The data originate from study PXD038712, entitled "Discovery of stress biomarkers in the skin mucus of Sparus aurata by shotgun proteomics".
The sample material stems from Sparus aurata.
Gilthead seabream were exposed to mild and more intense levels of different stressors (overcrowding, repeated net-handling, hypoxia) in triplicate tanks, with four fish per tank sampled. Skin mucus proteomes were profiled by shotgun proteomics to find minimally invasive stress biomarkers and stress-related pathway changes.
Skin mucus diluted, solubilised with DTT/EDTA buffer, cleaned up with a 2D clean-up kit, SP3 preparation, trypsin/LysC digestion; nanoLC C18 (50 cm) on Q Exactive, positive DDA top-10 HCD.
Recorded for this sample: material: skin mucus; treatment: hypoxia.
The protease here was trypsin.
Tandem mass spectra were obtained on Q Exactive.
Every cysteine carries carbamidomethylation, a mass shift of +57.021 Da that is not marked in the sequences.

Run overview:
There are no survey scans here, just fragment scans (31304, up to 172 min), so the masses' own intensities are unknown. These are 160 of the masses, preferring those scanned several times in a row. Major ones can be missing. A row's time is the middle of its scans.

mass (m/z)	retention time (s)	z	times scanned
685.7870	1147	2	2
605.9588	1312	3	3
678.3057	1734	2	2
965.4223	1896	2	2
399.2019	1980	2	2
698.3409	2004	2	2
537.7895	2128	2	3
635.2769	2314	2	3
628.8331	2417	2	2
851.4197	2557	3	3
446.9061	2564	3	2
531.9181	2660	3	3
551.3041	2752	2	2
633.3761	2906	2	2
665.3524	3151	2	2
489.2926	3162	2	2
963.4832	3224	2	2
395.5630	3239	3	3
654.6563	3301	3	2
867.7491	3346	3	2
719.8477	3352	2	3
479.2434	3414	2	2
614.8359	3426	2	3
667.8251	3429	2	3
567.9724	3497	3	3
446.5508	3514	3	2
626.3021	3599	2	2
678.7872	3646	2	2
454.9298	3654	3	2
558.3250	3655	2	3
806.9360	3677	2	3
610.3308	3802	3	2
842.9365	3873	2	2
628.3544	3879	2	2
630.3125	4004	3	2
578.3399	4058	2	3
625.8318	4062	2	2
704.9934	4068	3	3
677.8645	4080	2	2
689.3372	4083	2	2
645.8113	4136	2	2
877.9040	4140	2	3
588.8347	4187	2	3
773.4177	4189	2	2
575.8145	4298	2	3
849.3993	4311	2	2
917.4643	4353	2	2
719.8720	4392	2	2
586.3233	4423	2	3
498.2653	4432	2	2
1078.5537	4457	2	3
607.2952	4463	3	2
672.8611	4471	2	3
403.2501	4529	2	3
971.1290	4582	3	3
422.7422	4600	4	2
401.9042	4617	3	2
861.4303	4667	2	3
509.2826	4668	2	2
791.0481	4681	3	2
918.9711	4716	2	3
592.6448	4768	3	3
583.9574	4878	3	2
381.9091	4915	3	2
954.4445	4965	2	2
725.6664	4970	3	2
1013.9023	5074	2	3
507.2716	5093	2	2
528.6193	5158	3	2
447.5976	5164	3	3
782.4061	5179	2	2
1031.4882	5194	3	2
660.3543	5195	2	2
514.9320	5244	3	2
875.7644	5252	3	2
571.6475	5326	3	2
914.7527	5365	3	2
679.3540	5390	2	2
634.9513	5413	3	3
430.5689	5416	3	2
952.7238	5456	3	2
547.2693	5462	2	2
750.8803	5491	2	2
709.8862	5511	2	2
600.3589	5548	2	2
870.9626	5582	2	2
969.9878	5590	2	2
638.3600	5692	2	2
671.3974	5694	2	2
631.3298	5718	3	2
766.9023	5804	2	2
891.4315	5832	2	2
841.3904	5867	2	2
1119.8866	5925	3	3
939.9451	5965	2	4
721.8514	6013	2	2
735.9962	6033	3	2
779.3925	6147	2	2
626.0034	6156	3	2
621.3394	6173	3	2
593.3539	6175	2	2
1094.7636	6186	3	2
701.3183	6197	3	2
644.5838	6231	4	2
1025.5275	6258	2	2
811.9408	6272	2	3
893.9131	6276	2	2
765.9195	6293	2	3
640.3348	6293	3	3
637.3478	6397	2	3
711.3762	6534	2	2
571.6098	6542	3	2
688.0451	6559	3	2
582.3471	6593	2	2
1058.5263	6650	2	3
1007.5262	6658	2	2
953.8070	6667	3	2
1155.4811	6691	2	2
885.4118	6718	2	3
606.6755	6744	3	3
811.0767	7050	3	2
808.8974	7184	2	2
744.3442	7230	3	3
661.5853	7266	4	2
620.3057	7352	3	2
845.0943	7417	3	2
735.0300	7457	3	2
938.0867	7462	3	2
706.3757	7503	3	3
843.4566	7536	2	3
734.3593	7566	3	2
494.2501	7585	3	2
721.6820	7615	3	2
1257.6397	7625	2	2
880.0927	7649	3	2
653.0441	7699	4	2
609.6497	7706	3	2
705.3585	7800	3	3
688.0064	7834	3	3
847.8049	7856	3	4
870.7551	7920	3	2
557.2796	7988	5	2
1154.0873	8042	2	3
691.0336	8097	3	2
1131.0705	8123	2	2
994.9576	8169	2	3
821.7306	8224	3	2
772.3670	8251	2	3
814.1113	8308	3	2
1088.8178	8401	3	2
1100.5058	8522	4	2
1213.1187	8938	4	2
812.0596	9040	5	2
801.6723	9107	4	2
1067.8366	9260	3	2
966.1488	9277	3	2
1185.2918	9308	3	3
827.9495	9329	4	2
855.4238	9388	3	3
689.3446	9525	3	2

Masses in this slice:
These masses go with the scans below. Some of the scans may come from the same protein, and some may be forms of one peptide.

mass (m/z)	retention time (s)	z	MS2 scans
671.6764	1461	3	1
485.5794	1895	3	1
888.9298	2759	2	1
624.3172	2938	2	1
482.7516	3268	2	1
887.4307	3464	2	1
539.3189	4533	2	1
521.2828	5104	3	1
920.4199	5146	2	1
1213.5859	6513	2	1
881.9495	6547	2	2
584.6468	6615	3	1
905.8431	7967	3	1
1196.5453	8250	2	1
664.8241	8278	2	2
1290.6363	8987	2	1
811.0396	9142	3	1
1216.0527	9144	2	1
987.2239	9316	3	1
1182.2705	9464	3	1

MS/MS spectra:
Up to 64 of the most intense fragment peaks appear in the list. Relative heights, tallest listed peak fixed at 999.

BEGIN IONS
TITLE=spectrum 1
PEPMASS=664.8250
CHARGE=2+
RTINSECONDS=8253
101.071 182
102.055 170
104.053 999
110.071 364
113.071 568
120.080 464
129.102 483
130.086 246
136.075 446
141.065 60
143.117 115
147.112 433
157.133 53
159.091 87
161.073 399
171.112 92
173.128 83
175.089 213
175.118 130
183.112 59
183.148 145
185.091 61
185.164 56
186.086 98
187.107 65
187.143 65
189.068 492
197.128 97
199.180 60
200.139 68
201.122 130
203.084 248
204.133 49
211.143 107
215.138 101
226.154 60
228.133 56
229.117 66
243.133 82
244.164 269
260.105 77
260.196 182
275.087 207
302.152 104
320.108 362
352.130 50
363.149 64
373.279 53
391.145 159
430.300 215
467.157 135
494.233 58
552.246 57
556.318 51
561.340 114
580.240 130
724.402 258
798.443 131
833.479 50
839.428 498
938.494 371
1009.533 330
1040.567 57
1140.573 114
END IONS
Top candidate: GMMAVDYMGLLK
Confidence in the match: very strong
Other candidates: none in contention
Source protein: Inosine-uridine preferring nucleoside hydrolase-like (LOC115576895, A0A671UFH4)
Interpreted peaks: 104.05 M immonium, 839.43 y7, 189.07 b2, 129.10 y1-H2O, 136.08 Y immonium, 147.11 y1, 161.07 a2, 938.49 y8, 320.11 b3, 1009.53 y9, 724.40 y6, 203.08 internal-MA, 130.09 y1-NH3, 430.30 y4, 175.09 internal-MA-CO, 260.20 y2, 391.15 b4, 467.16 internal-DYMG, 143.12 internal-AV-CO, 1140.57 y10, 561.34 y5, 302.15 internal-MAV, 171.11 internal-AV, 363.15 a4, 373.28 y3, 352.13 internal-YMG

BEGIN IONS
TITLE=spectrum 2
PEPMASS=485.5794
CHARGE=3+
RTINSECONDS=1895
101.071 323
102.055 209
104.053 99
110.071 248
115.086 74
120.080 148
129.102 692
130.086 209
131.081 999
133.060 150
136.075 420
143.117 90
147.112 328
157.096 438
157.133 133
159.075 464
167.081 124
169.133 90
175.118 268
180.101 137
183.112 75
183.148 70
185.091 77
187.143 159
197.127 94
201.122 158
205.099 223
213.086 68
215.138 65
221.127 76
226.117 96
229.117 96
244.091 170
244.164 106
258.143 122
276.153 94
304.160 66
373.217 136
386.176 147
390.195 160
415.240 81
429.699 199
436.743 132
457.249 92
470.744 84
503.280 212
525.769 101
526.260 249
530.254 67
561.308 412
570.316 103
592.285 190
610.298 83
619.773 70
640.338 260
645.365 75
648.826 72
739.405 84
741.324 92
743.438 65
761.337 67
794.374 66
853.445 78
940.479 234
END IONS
Top candidate: SALDQSNVHLNEK
Confidence in the match: very strong
Other candidates: none in contention
Source protein: Keratin 15 (krt94, A0A671TYG4) (or a close relative)
Interpreted peaks: 131.08 a2, 129.10 y1-H2O, 159.08 b2, 147.11 y1, 101.07 Q immonium, 640.34 y5, 526.26 y9-NH3++, 110.07 H immonium, 940.48 y8, 503.28 y4, 130.09 y1-NH3, 102.06 E immonium, 592.29 y10++, 390.20 y3, 258.14 y2-H2O, 244.16 a3, 525.77 y9-H2O++, 276.15 y2, 470.74 y8++, 739.41 y6, 853.45 y7, 648.83 y11++

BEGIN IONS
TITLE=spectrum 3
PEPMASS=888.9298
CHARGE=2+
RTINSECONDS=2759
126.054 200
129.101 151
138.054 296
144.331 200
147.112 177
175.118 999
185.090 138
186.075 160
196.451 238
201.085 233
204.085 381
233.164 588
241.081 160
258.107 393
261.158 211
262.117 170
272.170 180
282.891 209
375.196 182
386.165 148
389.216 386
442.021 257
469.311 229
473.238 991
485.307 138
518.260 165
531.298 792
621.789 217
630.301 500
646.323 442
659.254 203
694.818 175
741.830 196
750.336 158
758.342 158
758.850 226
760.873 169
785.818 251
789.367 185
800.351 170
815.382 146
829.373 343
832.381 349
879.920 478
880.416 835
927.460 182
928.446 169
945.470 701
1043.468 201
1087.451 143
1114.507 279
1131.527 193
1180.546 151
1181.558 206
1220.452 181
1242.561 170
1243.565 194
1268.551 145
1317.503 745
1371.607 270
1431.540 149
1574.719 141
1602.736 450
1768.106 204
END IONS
Top candidate: FLQEQADVAEDRAER
Confidence in the match: very strong
Other candidates: none in contention
Source protein: Tropomyosin 1 (TPM1, A0A671XSG1)
Interpreted peaks: 175.12 y1, 473.24 y8++, 880.42 parent-NH3++, 531.30 y4, 945.47 y8, 233.16 a2, 630.30 y11++, 879.92 parent-H2O++, 1602.74 b14, 646.32 b5, 258.11 internal-QE, 389.22 b3, 832.38 b7, 829.37 y7-NH3, 1114.51 b10-NH3, 1371.61 y12-NH3, 201.09 internal-AE, 758.85 y13++, 621.79 y11-NH3++, 261.16 b2, 1043.47 y9-NH3, 1243.57 y11-NH3 isotope, 1131.53 b10, 927.46 y8-H2O, 375.20 y3, 694.82 y12++, 1242.56 y11-NH3, 928.45 y8-NH3, 518.26 b4, 758.34 y6-NH3, 750.34 y13-NH3++, 386.17 internal-QEQ

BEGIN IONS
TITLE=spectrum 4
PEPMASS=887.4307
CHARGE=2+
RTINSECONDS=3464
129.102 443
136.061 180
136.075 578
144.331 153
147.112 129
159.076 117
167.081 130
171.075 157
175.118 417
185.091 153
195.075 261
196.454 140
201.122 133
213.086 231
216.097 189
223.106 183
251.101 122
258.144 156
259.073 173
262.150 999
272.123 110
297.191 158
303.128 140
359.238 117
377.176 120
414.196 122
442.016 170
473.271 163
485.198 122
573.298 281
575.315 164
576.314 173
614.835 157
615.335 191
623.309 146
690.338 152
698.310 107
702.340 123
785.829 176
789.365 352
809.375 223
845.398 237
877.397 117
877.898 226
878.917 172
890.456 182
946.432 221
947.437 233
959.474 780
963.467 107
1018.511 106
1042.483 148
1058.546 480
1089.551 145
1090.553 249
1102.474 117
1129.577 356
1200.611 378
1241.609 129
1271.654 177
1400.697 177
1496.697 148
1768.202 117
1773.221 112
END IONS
Top candidate: SQSAEAAAVAVSEPVDSR
Confidence in the match: very strong
Other candidates: none in contention
Source protein: Protein deacetylase HDAC6 (hdac6, A0A671XG12)
Interpreted peaks: 262.15 y2, 959.47 y9, 1058.55 y10, 175.12 y1, 1200.61 y12, 1129.58 y11, 789.37 y7, 573.30 y5, 216.10 b2, 1271.65 y13, 1400.70 y14, 878.92 parent-NH3++, 258.14 internal-AVS, 303.13 b3, 702.34 y6, 485.20 b5-H2O, 377.18 y3, 272.12 internal-AEA, 698.31 b8-H2O
Another precursor seems to contribute: QM[Oxidation]YDQAQTVDTDALR, 2+, precursor 885.90. Ions: 359.24 y3, 575.32 y5, 690.34 y6, 890.46 y8, 1018.51 y9, 1089.55 y10

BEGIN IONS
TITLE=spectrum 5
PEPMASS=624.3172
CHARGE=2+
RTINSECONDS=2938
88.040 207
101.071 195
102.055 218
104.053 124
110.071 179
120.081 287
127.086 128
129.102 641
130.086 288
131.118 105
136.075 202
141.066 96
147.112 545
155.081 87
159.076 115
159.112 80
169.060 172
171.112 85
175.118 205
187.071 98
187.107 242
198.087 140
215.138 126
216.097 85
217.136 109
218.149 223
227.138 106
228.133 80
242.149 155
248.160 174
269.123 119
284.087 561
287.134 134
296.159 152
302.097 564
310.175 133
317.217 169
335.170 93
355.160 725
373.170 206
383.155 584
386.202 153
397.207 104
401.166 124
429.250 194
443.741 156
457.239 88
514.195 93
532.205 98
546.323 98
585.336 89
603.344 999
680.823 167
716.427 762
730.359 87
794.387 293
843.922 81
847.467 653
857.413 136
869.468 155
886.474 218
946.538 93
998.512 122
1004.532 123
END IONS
Top candidate: EGDVMIGTQVAK
Confidence in the match: very strong
Other candidates: none in contention
Source protein: Prostaglandin reductase 1 (PTGR1, A0A671UGX6)
Interpreted peaks: 603.34 y6, 716.43 y7, 847.47 y8, 129.10 y1-H2O, 383.16 b4-H2O, 302.10 b3, 284.09 b3-H2O, 147.11 y1, 130.09 y1-NH3, 218.15 y2, 102.06 a1, 88.04 D immonium, 373.17 a4, 101.07 Q immonium, 169.06 b2-H2O, 317.22 y3, 386.20 internal-GTQV, 287.13 internal-GTQ, 104.05 M immonium, 401.17 b4, 269.12 internal-GTQ-H2O, 159.08 a2, 532.21 b5, 546.32 y5, 187.07 b2, 514.20 b5-H2O, 946.54 y9, 585.34 y6-H2O, 171.11 internal-IG, 228.13 internal-QV

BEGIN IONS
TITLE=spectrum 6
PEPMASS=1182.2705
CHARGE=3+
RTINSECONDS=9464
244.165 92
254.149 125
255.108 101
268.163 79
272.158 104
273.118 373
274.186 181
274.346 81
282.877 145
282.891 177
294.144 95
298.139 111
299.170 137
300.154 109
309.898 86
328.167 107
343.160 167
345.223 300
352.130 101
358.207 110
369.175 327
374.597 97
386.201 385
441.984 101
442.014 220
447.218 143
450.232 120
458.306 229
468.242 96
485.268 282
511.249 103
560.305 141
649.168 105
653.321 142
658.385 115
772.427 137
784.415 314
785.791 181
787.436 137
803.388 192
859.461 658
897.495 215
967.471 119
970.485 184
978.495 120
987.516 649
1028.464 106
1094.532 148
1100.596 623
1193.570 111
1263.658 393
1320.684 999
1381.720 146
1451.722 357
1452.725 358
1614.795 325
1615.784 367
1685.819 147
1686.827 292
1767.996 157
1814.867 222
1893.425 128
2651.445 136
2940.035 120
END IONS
Top candidate: GSQLVGELIDSYGLTVVQAYMGYIQSNAELAVR
Confidence in the match: very strong
Other candidates: none in contention
Source protein: 5-oxoprolinase, ATP-hydrolysing (OPLAH, A0A671WEW8)
Interpreted peaks: 1320.68 y12, 859.46 y8, 987.52 y9, 1100.60 y10, 1263.66 y11, 386.20 b4, 273.12 b3, 1452.73 y13 isotope, 1451.72 y13, 369.18 b4-NH3, 1614.80 y14, 784.42 b8, 345.22 y3, 1686.83 y15 isotope, 485.27 b5, 458.31 y4, 897.50 b9, 970.49 y9-NH3, 274.19 y2, 1685.82 y15, 653.32 b7-H2O, 299.17 internal-VQA, 772.43 y7, 254.15 internal-GLT-H2O, 658.39 y6, 358.21 a4, 300.15 internal-GEL, 272.16 internal-GLT, 352.13 internal-YMG, 255.11 b3-H2O, 468.24 b5-NH3

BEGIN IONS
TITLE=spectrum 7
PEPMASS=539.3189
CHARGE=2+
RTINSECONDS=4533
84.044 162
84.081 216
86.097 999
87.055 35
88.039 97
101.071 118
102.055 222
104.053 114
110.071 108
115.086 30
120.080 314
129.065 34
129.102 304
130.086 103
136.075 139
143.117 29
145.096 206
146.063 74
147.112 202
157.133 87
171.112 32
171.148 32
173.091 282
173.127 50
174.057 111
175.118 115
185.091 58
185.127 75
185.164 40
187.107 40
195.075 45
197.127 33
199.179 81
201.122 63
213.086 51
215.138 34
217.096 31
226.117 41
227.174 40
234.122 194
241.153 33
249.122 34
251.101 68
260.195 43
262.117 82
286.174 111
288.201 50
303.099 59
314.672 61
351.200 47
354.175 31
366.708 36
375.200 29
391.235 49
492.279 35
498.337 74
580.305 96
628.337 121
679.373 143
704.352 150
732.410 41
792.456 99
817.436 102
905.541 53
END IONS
Top candidate: TALLVTQGFK
Confidence in the match: very strong
Other candidates: none in contention
Source protein: 5-oxoprolinase, ATP-hydrolysing (OPLAH, A0A671WEW8)
Interpreted peaks: 86.10 L/I immonium, 120.08 F immonium, 129.10 y1-H2O, 173.09 b2, 84.08 K-NH3 immonium, 145.10 a2, 147.11 y1, 84.04 Q-NH3 immonium, 679.37 y6, 101.07 Q immonium, 286.17 b3, 130.09 y1-NH3, 792.46 y7, 580.31 y5, 157.13 internal-AL-CO, 199.18 internal-LL-CO, 185.13 internal-AL, 201.12 internal-VT, 905.54 y8, 173.13 internal-VT-CO, 351.20 y3, 227.17 internal-LL

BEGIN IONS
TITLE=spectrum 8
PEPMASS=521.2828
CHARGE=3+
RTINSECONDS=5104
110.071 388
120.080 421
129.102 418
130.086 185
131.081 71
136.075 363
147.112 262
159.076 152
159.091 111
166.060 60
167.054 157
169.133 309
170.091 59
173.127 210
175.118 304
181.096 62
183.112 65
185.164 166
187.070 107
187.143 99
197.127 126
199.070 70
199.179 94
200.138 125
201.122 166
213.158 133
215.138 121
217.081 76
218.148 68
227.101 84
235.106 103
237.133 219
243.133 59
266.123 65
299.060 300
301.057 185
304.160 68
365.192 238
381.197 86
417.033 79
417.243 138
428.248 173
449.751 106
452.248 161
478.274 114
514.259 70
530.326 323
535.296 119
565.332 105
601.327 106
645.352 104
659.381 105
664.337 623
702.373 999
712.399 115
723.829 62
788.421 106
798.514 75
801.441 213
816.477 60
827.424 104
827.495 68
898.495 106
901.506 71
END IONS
Top candidate: VHQLGEPVGDLLER
Confidence in the match: very strong
Other candidates: none in contention
Source protein: RING-type E3 ubiquitin transferase (trim25, A0A671TF56)
Interpreted peaks: 702.37 y6, 664.34 b6, 110.07 H immonium, 530.33 y4, 175.12 y1, 365.19 b3, 237.13 b2, 801.44 y7, 417.24 y3, 535.30 b5, 478.27 b4, 898.50 y8, 449.75 y8++, 645.35 y5, 381.20 b7++, 304.16 y2

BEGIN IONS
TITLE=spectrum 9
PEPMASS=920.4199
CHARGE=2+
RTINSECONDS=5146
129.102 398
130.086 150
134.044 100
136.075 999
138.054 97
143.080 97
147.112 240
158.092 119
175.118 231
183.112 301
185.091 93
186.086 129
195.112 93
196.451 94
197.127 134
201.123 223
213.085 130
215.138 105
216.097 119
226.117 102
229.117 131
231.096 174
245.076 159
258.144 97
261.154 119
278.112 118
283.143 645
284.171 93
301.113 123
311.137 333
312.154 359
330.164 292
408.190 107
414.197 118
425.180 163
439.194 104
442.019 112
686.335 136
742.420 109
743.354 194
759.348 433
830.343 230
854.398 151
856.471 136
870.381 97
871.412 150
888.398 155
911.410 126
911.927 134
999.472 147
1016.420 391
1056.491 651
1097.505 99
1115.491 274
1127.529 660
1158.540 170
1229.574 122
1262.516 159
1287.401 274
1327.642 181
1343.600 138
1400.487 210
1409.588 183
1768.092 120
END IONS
Top candidate: GYYETVAGGAGAGPGWNGR
Confidence in the match: strong
Other candidates: none in contention
Source protein: 5-oxoprolinase, ATP-hydrolysing (OPLAH, A0A671WEW8)
Interpreted peaks: 136.08 Y immonium, 1127.53 y13, 1056.49 y12, 312.15 internal-ETV-H2O, 330.16 internal-ETV, 175.12 y1, 743.35 y7, 1327.64 y15, 871.41 y9, 999.47 y11, 686.34 y6, 186.09 internal-AGG, 911.41 parent-H2O++, 158.09 y1-NH3, 226.12 internal-AGP

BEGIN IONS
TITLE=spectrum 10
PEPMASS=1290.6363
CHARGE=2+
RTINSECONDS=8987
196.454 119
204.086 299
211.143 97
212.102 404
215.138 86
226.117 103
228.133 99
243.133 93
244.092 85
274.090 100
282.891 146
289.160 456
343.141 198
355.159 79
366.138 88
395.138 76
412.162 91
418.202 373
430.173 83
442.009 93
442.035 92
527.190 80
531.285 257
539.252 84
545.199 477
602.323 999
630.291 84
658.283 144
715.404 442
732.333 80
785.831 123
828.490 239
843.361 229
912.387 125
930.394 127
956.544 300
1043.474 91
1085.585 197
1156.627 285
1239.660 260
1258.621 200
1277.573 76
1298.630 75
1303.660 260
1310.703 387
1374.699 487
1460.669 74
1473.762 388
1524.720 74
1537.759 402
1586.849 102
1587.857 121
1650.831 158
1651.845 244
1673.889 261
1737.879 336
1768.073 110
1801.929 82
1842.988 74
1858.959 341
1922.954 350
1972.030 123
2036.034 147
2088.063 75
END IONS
Top candidate: PNMSDLGQSLYAM[Oxidation]AEQLIALENR
Confidence in the match: strong
Other candidates: none in contention
Source protein: Complement C1q-like protein 4 (LOC115589657, A0A671VUY3)
Interpreted peaks: 602.32 y5, 1374.70 y12, 545.20 b5, 289.16 y2, 715.40 y6, 212.10 b2, 1537.76 y13, 1473.76 y13-CH4SO, 1310.70 y12-CH4SO, 418.20 y3, 1922.95 y17, 1858.96 y17-CH4SO, 1737.88 y15, 956.54 y8, 1156.63 y10, 1239.66 y11-CH4SO, 1303.66 y11, 531.29 y4, 1651.85 y14 isotope, 828.49 y7, 843.36 b8, 1258.62 parent-CH4SO++, 343.14 b3, 1085.59 y9, 1650.83 y14, 2036.03 y18, 658.28 b6, 930.39 b9, 912.39 b9-H2O, 1972.03 y18-CH4SO, 1587.86 y14-CH4SO isotope, 1586.85 y14-CH4SO, 243.13 internal-LE, 412.16 b4-H2O, 1043.47 b10, 215.14 internal-LE-CO, 244.09 internal-EN, 630.29 a6, 430.17 b4, 1801.93 y16-CH4SO, 527.19 b5-H2O, 1277.57 b12

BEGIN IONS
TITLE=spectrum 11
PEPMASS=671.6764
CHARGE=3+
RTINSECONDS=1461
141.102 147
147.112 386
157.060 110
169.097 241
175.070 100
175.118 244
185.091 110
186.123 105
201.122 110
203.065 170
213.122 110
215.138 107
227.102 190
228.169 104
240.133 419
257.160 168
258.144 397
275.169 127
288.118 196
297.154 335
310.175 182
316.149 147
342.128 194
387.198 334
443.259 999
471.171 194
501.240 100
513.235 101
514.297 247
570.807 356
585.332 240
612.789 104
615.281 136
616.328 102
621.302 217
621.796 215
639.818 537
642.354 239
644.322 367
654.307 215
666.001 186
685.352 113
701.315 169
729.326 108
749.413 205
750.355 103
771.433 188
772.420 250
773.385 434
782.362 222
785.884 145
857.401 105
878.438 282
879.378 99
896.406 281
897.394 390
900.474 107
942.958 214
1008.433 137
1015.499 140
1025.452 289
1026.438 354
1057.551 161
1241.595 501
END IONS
Top candidate: KETGEVKPEDEVSAAPAQK
Confidence in the match: very strong
Other candidates: none in contention
Source protein: Coatomer subunit beta (COPB1, A0A671UWT9)
Interpreted peaks: 443.26 y4, 1241.60 y12, 240.13 b2-H2O, 258.14 b2, 147.11 y1, 644.32 b6, 297.15 internal-PAQ, 878.44 y17++, 772.42 b7, 514.30 y5, 169.10 internal-AP, 585.33 y6, 621.30 y12++, 621.80 b11++, 942.96 y18++, 288.12 internal-ETG, 342.13 internal-PED, 471.17 internal-PEDE, 227.10 internal-PE, 771.43 y8, 666.00 parent-NH3+++, 257.16 y2-H2O, 141.10 internal-AP-CO, 316.15 internal-EVS, 785.88 b15++, 1015.50 y10, 275.17 y2, 685.35 y13++, 900.47 y9, 228.17 internal-VK, 612.79 b11-H2O++, 750.36 b14++, 616.33 a6

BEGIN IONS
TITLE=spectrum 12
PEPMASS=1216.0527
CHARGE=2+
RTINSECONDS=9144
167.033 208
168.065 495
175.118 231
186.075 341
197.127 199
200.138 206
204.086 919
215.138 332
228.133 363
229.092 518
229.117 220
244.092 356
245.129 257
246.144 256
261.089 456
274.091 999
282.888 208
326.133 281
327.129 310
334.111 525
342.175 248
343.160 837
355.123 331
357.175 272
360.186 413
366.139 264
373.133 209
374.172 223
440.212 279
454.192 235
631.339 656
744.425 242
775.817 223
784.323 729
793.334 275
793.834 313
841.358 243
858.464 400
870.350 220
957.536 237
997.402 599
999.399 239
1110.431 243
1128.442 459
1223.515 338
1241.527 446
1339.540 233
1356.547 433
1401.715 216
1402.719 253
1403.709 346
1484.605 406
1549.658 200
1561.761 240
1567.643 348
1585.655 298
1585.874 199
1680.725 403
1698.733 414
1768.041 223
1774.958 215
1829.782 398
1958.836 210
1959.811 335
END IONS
Top candidate: EENLDMHQMLDQTLMELNNL
Confidence in the match: very strong
Other candidates: none in contention
Source protein: Tropomyosin 1 (TPM1, A0A671XSG1)
Interpreted peaks: 343.16 y3-NH3, 784.32 b13-H2O++, 997.40 b8, 1128.44 b9, 1241.53 b10, 1356.55 b11, 1698.73 b14, 360.19 y3, 1484.61 b12, 1680.73 b14-H2O, 1829.78 b15, 228.13 y2-H2O, 1567.64 b13-H2O, 1223.52 b10-H2O, 355.12 b3-H2O, 793.83 b13++ isotope, 1585.66 b13, 793.33 b13++, 357.18 internal-ENL, 246.14 y2, 342.18 y3-H2O, 1110.43 b9-H2O, 841.36 b14-NH3++, 1339.54 b11-NH3, 374.17 internal-LME, 229.12 y2-NH3, 1958.84 b16, 373.13 b3

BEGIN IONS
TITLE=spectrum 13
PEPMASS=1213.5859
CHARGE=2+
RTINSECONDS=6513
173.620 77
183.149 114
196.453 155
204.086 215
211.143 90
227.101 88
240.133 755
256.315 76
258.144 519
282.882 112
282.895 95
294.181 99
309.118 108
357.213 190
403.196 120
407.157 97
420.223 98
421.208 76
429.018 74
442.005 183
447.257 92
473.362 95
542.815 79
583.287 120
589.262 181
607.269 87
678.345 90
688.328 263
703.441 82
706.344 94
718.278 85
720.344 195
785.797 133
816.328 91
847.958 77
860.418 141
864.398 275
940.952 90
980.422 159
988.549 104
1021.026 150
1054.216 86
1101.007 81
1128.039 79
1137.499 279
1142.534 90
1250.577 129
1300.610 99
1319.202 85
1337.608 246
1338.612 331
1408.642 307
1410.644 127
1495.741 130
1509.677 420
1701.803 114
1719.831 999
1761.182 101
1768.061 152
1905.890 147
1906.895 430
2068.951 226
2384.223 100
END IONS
Top candidate: unassigned

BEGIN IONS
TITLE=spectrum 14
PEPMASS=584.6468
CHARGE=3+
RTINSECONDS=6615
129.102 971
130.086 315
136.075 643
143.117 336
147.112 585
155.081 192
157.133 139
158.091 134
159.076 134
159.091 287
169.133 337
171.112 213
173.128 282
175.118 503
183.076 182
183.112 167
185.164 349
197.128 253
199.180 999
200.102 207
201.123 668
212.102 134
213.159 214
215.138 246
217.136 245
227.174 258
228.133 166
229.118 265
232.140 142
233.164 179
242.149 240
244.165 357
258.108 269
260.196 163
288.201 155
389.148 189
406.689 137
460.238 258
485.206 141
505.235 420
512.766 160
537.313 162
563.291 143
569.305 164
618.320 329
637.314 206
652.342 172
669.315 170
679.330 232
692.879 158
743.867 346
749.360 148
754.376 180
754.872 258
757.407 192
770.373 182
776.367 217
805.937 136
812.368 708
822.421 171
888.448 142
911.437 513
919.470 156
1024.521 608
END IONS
Top candidate: LLQEMILVCDAYRK
Confidence in the match: very strong
Other candidates: none in contention
Source protein: Coatomer subunit beta (COPB1, A0A671UWT9)
Interpreted peaks: 199.18 a2, 129.10 y1-H2O, 812.37 y6, 136.08 Y immonium, 1024.52 y8, 147.11 y1, 911.44 y7, 130.09 y1-NH3, 754.87 y12-H2O++ isotope, 227.17 b2, 389.15 internal-QEM, 754.38 y12-H2O++, 652.34 y5, 569.31 y9++, 537.31 y4, 512.77 y8++, 406.69 y6++

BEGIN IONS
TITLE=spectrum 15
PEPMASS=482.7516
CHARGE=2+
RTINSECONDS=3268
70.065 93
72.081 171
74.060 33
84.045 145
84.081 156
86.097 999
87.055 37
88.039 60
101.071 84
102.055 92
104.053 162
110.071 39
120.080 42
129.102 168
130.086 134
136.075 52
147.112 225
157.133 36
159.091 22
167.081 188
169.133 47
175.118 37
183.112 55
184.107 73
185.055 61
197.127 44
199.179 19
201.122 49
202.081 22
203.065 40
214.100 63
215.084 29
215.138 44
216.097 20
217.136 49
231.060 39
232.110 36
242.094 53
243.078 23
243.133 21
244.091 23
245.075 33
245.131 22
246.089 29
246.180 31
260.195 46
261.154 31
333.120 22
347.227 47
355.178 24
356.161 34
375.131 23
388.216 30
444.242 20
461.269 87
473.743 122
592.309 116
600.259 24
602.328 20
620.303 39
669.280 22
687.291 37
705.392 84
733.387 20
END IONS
Top candidate: QMLMNSLK
Confidence in the match: very strong
Other candidates: none in contention
Source protein: Inosine-uridine preferring nucleoside hydrolase-like (LOC115576895, A0A671UFH4)
Interpreted peaks: 86.10 L/I immonium, 147.11 y1, 129.10 y1-H2O, 104.05 M immonium, 84.08 K-NH3 immonium, 84.05 Q-NH3 immonium, 130.09 y1-NH3, 473.74 parent-H2O++, 592.31 y5, 461.27 y4, 101.07 a1, 705.39 y6, 183.11 internal-SL-H2O, 242.09 b2-H2O, 217.14 internal-ML-CO, 201.12 internal-SL, 347.23 y3, 260.20 y2, 687.29 b6-H2O, 87.06 N immonium, 232.11 a2, 356.16 b3-NH3, 246.09 internal-MN, 600.26 b5-H2O, 355.18 b3-H2O, 243.08 b2-NH3, 333.12 internal-MNS, 245.13 internal-ML, 202.08 internal-NS, 444.24 y4-NH3

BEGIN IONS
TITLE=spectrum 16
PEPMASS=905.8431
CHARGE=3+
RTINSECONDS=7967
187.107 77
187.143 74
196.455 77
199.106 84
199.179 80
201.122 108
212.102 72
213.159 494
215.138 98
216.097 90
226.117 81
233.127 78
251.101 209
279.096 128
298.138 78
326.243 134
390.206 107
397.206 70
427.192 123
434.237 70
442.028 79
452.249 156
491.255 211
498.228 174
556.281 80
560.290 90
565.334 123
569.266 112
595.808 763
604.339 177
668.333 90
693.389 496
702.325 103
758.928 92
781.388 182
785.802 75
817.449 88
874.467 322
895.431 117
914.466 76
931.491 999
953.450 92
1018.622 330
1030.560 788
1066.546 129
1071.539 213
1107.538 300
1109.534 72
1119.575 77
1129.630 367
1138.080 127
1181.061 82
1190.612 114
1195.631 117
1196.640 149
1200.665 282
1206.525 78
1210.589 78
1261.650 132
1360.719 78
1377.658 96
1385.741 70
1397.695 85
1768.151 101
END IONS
Top candidate: VIIPPGSILQPSQNAAVVGGNVLTSQR
Confidence in the match: very strong
Other candidates: none in contention
Source protein: 5-oxoprolinase, ATP-hydrolysing (OPLAH, A0A671WEW8)
Interpreted peaks: 931.49 y9, 1030.56 y10, 213.16 b2, 1129.63 y11, 1018.62 b10, 874.47 y8, 1200.67 y12, 491.26 y4, 604.34 y5, 498.23 internal-PSQNA, 452.25 internal-PPGSI, 326.24 b3, 427.19 internal-PSQN, 565.33 internal-PPGSIL, 1195.63 y24++, 569.27 internal-PSQNAA, 201.12 internal-SI, 390.21 y3, 215.14 internal-LT, 216.10 internal-SQ, 817.45 y7, 226.12 internal-QP, 914.47 y9-NH3, 187.14 internal-LT-CO, 1385.74 y14

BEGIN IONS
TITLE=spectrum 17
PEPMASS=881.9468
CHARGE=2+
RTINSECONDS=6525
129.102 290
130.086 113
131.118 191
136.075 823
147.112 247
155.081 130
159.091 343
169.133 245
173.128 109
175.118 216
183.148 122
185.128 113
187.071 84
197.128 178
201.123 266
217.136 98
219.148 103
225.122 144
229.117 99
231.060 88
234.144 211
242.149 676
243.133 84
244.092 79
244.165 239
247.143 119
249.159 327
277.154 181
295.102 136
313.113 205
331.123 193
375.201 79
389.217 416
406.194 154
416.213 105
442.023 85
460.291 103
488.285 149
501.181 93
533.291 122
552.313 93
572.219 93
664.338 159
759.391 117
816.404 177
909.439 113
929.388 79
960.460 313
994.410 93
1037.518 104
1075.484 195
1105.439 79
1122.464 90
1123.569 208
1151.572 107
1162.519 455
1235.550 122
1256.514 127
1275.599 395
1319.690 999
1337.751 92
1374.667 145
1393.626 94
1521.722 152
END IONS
Top candidate: LQFVLSDGSGPEADLSK
Confidence in the match: very strong
Other candidates: none in contention
Source protein: Eukaryotic translation initiation factor 4 gamma 3 (EIF4G3, A0A671YG19)
Interpreted peaks: 242.15 b2, 1162.52 y12, 389.22 b3, 1275.60 y13, 960.46 y10, 129.10 y1-H2O, 147.11 y1, 234.14 y2, 1075.48 y11, 816.40 y8, 488.29 b4, 1374.67 y14, 225.12 b2-NH3, 533.29 y5, 759.39 y7, 130.09 y1-NH3, 460.29 a4, 375.20 internal-QFV

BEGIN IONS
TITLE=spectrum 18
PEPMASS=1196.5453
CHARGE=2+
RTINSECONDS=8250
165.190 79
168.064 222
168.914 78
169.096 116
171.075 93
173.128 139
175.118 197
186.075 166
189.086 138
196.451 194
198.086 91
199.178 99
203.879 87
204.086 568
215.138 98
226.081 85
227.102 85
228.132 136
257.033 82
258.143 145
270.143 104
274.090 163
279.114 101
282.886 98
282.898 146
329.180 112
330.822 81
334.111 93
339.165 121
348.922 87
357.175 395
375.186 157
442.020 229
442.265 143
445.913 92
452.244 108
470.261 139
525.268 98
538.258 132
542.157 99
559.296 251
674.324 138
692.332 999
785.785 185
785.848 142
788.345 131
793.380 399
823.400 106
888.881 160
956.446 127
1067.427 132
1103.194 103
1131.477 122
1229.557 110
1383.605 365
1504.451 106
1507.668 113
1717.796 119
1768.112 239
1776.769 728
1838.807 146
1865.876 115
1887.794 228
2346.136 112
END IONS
Top candidate: TSVSIQPGDMFCLYTPGGGGYGK
Confidence in the match: strong
Other candidates: none in contention
Source protein: 5-oxoprolinase, ATP-hydrolysing (OPLAH, A0A671WEW8)
Interpreted peaks: 692.33 y8, 1776.77 y17, 793.38 y9, 357.18 b4-H2O, 1887.79 y18-NH3, 888.88 y17++, 375.19 b4, 470.26 b5-H2O, 189.09 b2, 538.26 y6, 956.45 y10, 1507.67 y14, 329.18 internal-SIQ, 1229.56 y12, 270.14 b3-H2O, 171.08 b2-H2O

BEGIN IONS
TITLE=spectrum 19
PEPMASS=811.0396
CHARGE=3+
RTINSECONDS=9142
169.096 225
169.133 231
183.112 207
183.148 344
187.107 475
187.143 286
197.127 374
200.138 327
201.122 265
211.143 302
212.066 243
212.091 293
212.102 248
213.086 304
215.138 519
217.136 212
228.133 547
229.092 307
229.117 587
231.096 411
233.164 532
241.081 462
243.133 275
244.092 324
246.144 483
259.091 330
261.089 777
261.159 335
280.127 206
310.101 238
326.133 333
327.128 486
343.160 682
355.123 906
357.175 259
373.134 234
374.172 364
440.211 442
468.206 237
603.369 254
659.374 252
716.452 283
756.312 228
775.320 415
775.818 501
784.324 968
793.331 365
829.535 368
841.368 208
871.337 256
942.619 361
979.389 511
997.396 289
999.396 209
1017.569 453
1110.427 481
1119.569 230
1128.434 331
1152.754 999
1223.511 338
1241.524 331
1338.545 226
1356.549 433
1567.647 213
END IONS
The same neutral mass as scan 12, at another charge and at about the same time. The peaks in common include scan 12's b3, b8, b9, b10, b11, b13++ and y2.
Top candidate: EENLDMHQMLDQTLMELNNL
Confidence in the match: strong
Other candidates: none in contention
Source protein: Tropomyosin 1 (TPM1, A0A671XSG1)
Interpreted peaks: 784.32 b13-H2O++, 355.12 b3-H2O, 343.16 y3-NH3, 229.12 y2-NH3, 228.13 y2-H2O, 979.39 b8-H2O, 246.14 y2, 1110.43 b9-H2O, 241.08 b2-H2O, 1356.55 b11, 231.10 a2, 793.33 b13++, 374.17 internal-LME, 1223.51 b10-H2O, 1128.43 b9, 1241.52 b10, 259.09 b2, 997.40 b8, 357.18 internal-ENL, 468.21 b4-H2O, 373.13 b3, 1338.55 b11-H2O, 1567.65 b13-H2O, 841.37 b14-NH3++

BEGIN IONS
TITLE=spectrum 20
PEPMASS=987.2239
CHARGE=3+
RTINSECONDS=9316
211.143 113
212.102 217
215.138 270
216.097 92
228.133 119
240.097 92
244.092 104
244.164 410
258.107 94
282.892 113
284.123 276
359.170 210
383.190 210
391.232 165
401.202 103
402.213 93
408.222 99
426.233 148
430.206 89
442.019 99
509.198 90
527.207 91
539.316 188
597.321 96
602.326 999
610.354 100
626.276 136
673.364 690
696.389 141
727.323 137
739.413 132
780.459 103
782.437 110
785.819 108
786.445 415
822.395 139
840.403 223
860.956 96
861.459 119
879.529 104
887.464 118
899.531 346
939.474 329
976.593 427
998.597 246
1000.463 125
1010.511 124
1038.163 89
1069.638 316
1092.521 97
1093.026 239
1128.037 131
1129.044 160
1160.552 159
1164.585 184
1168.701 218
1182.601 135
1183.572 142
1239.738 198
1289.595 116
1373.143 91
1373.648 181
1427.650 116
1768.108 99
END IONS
Top candidate: ENPGEVTLVATAPLTNLAVAVLLAPNFPK
Confidence in the match: very strong
Other candidates: none in contention
Source protein: Inosine-uridine preferring nucleoside hydrolase-like (LOC115576895, A0A671UFH4)
Interpreted peaks: 602.33 y5, 673.36 y6, 786.45 y7, 244.16 y2, 899.53 y8, 939.47 b9, 1069.64 y10, 284.12 internal-PGE, 215.14 internal-TL, 998.60 y9, 840.40 b8, 1168.70 y11, 212.10 internal-NP, 359.17 internal-PNF, 383.19 internal-PGEV, 1239.74 y12, 539.32 internal-PLTNL, 1164.59 b12-H2O, 391.23 y3, 426.23 internal-PLTN, 822.40 b8-H2O, 727.32 b7, 626.28 b6, 1182.60 b12, 1010.51 b10, 228.13 internal-NL, 211.14 internal-PL, 244.09 b2, 610.35 internal-PLTNLA, 597.32 internal-PGEVTL, 216.10 a2, 527.21 b5, 509.20 b5-H2O, 430.21 internal-APNF

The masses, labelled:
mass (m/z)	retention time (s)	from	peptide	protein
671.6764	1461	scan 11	KETGEVKPEDEVSAAPAQK	COPB1
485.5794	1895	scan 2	SALDQSNVHLNEK	krt94 (or a close relative)
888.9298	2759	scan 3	FLQEQADVAEDRAER	TPM1
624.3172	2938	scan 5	EGDVMIGTQVAK	PTGR1
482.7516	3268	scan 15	QMLMNSLK	Inosine-uridine preferring nucleoside hydrolase-like (A0A671UFH4)
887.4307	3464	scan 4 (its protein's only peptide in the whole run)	SQSAEAAAVAVSEPVDSR	hdac6 (rests on one peptide)
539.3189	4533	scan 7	TALLVTQGFK	OPLAH
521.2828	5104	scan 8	VHQLGEPVGDLLER	trim25
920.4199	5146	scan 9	GYYETVAGGAGAGPGWNGR	OPLAH
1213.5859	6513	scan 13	not assigned	-
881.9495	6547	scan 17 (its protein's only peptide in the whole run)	LQFVLSDGSGPEADLSK	EIF4G3 (rests on one peptide)
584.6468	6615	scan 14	LLQEMILVCDAYRK	COPB1
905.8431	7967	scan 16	VIIPPGSILQPSQNAAVVGGNVLTSQR	OPLAH
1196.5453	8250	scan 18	TSVSIQPGDMFCLYTPGGGGYGK	OPLAH
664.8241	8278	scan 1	GMMAVDYMGLLK	Inosine-uridine preferring nucleoside hydrolase-like (A0A671UFH4)
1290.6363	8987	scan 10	PNMSDLGQSLYAM[Oxidation]AEQLIALENR	Complement C1q-like protein 4 (A0A671VUY3)
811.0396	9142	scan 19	EENLDMHQMLDQTLMELNNL	TPM1
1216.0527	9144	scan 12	EENLDMHQMLDQTLMELNNL	TPM1
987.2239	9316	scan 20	ENPGEVTLVATAPLTNLAVAVLLAPNFPK	Inosine-uridine preferring nucleoside hydrolase-like (A0A671UFH4)
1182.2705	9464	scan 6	GSQLVGELIDSYGLTVVQAYMGYIQSNAELAVR	OPLAH

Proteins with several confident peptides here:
- Scans 1, 15 and 20: 3 peptides of Inosine-uridine preferring nucleoside hydrolase-like (LOC115576895, A0A671UFH4). These scans cover residues 153-181, 319-330 and 348-355 of its 355 residues.
- Scans 3, 12 and 19: 2 peptides of Tropomyosin 1 (TPM1, A0A671XSG1). These scans cover residues 16-30 and 229-248 of its 248 residues.
- Scans 6, 7, 9, 16 and 18: 5 peptides of 5-oxoprolinase, ATP-hydrolysing (OPLAH, A0A671WEW8). These scans cover residues 96-105, 950-982, 1076-1102, 1132-1150 and 1250-1272 of its 1307 residues.
- Scans 11 and 14: 2 peptides of Coatomer subunit beta (COPB1, A0A671UWT9). These scans cover residues 94-107 and 495-513 of its 953 residues.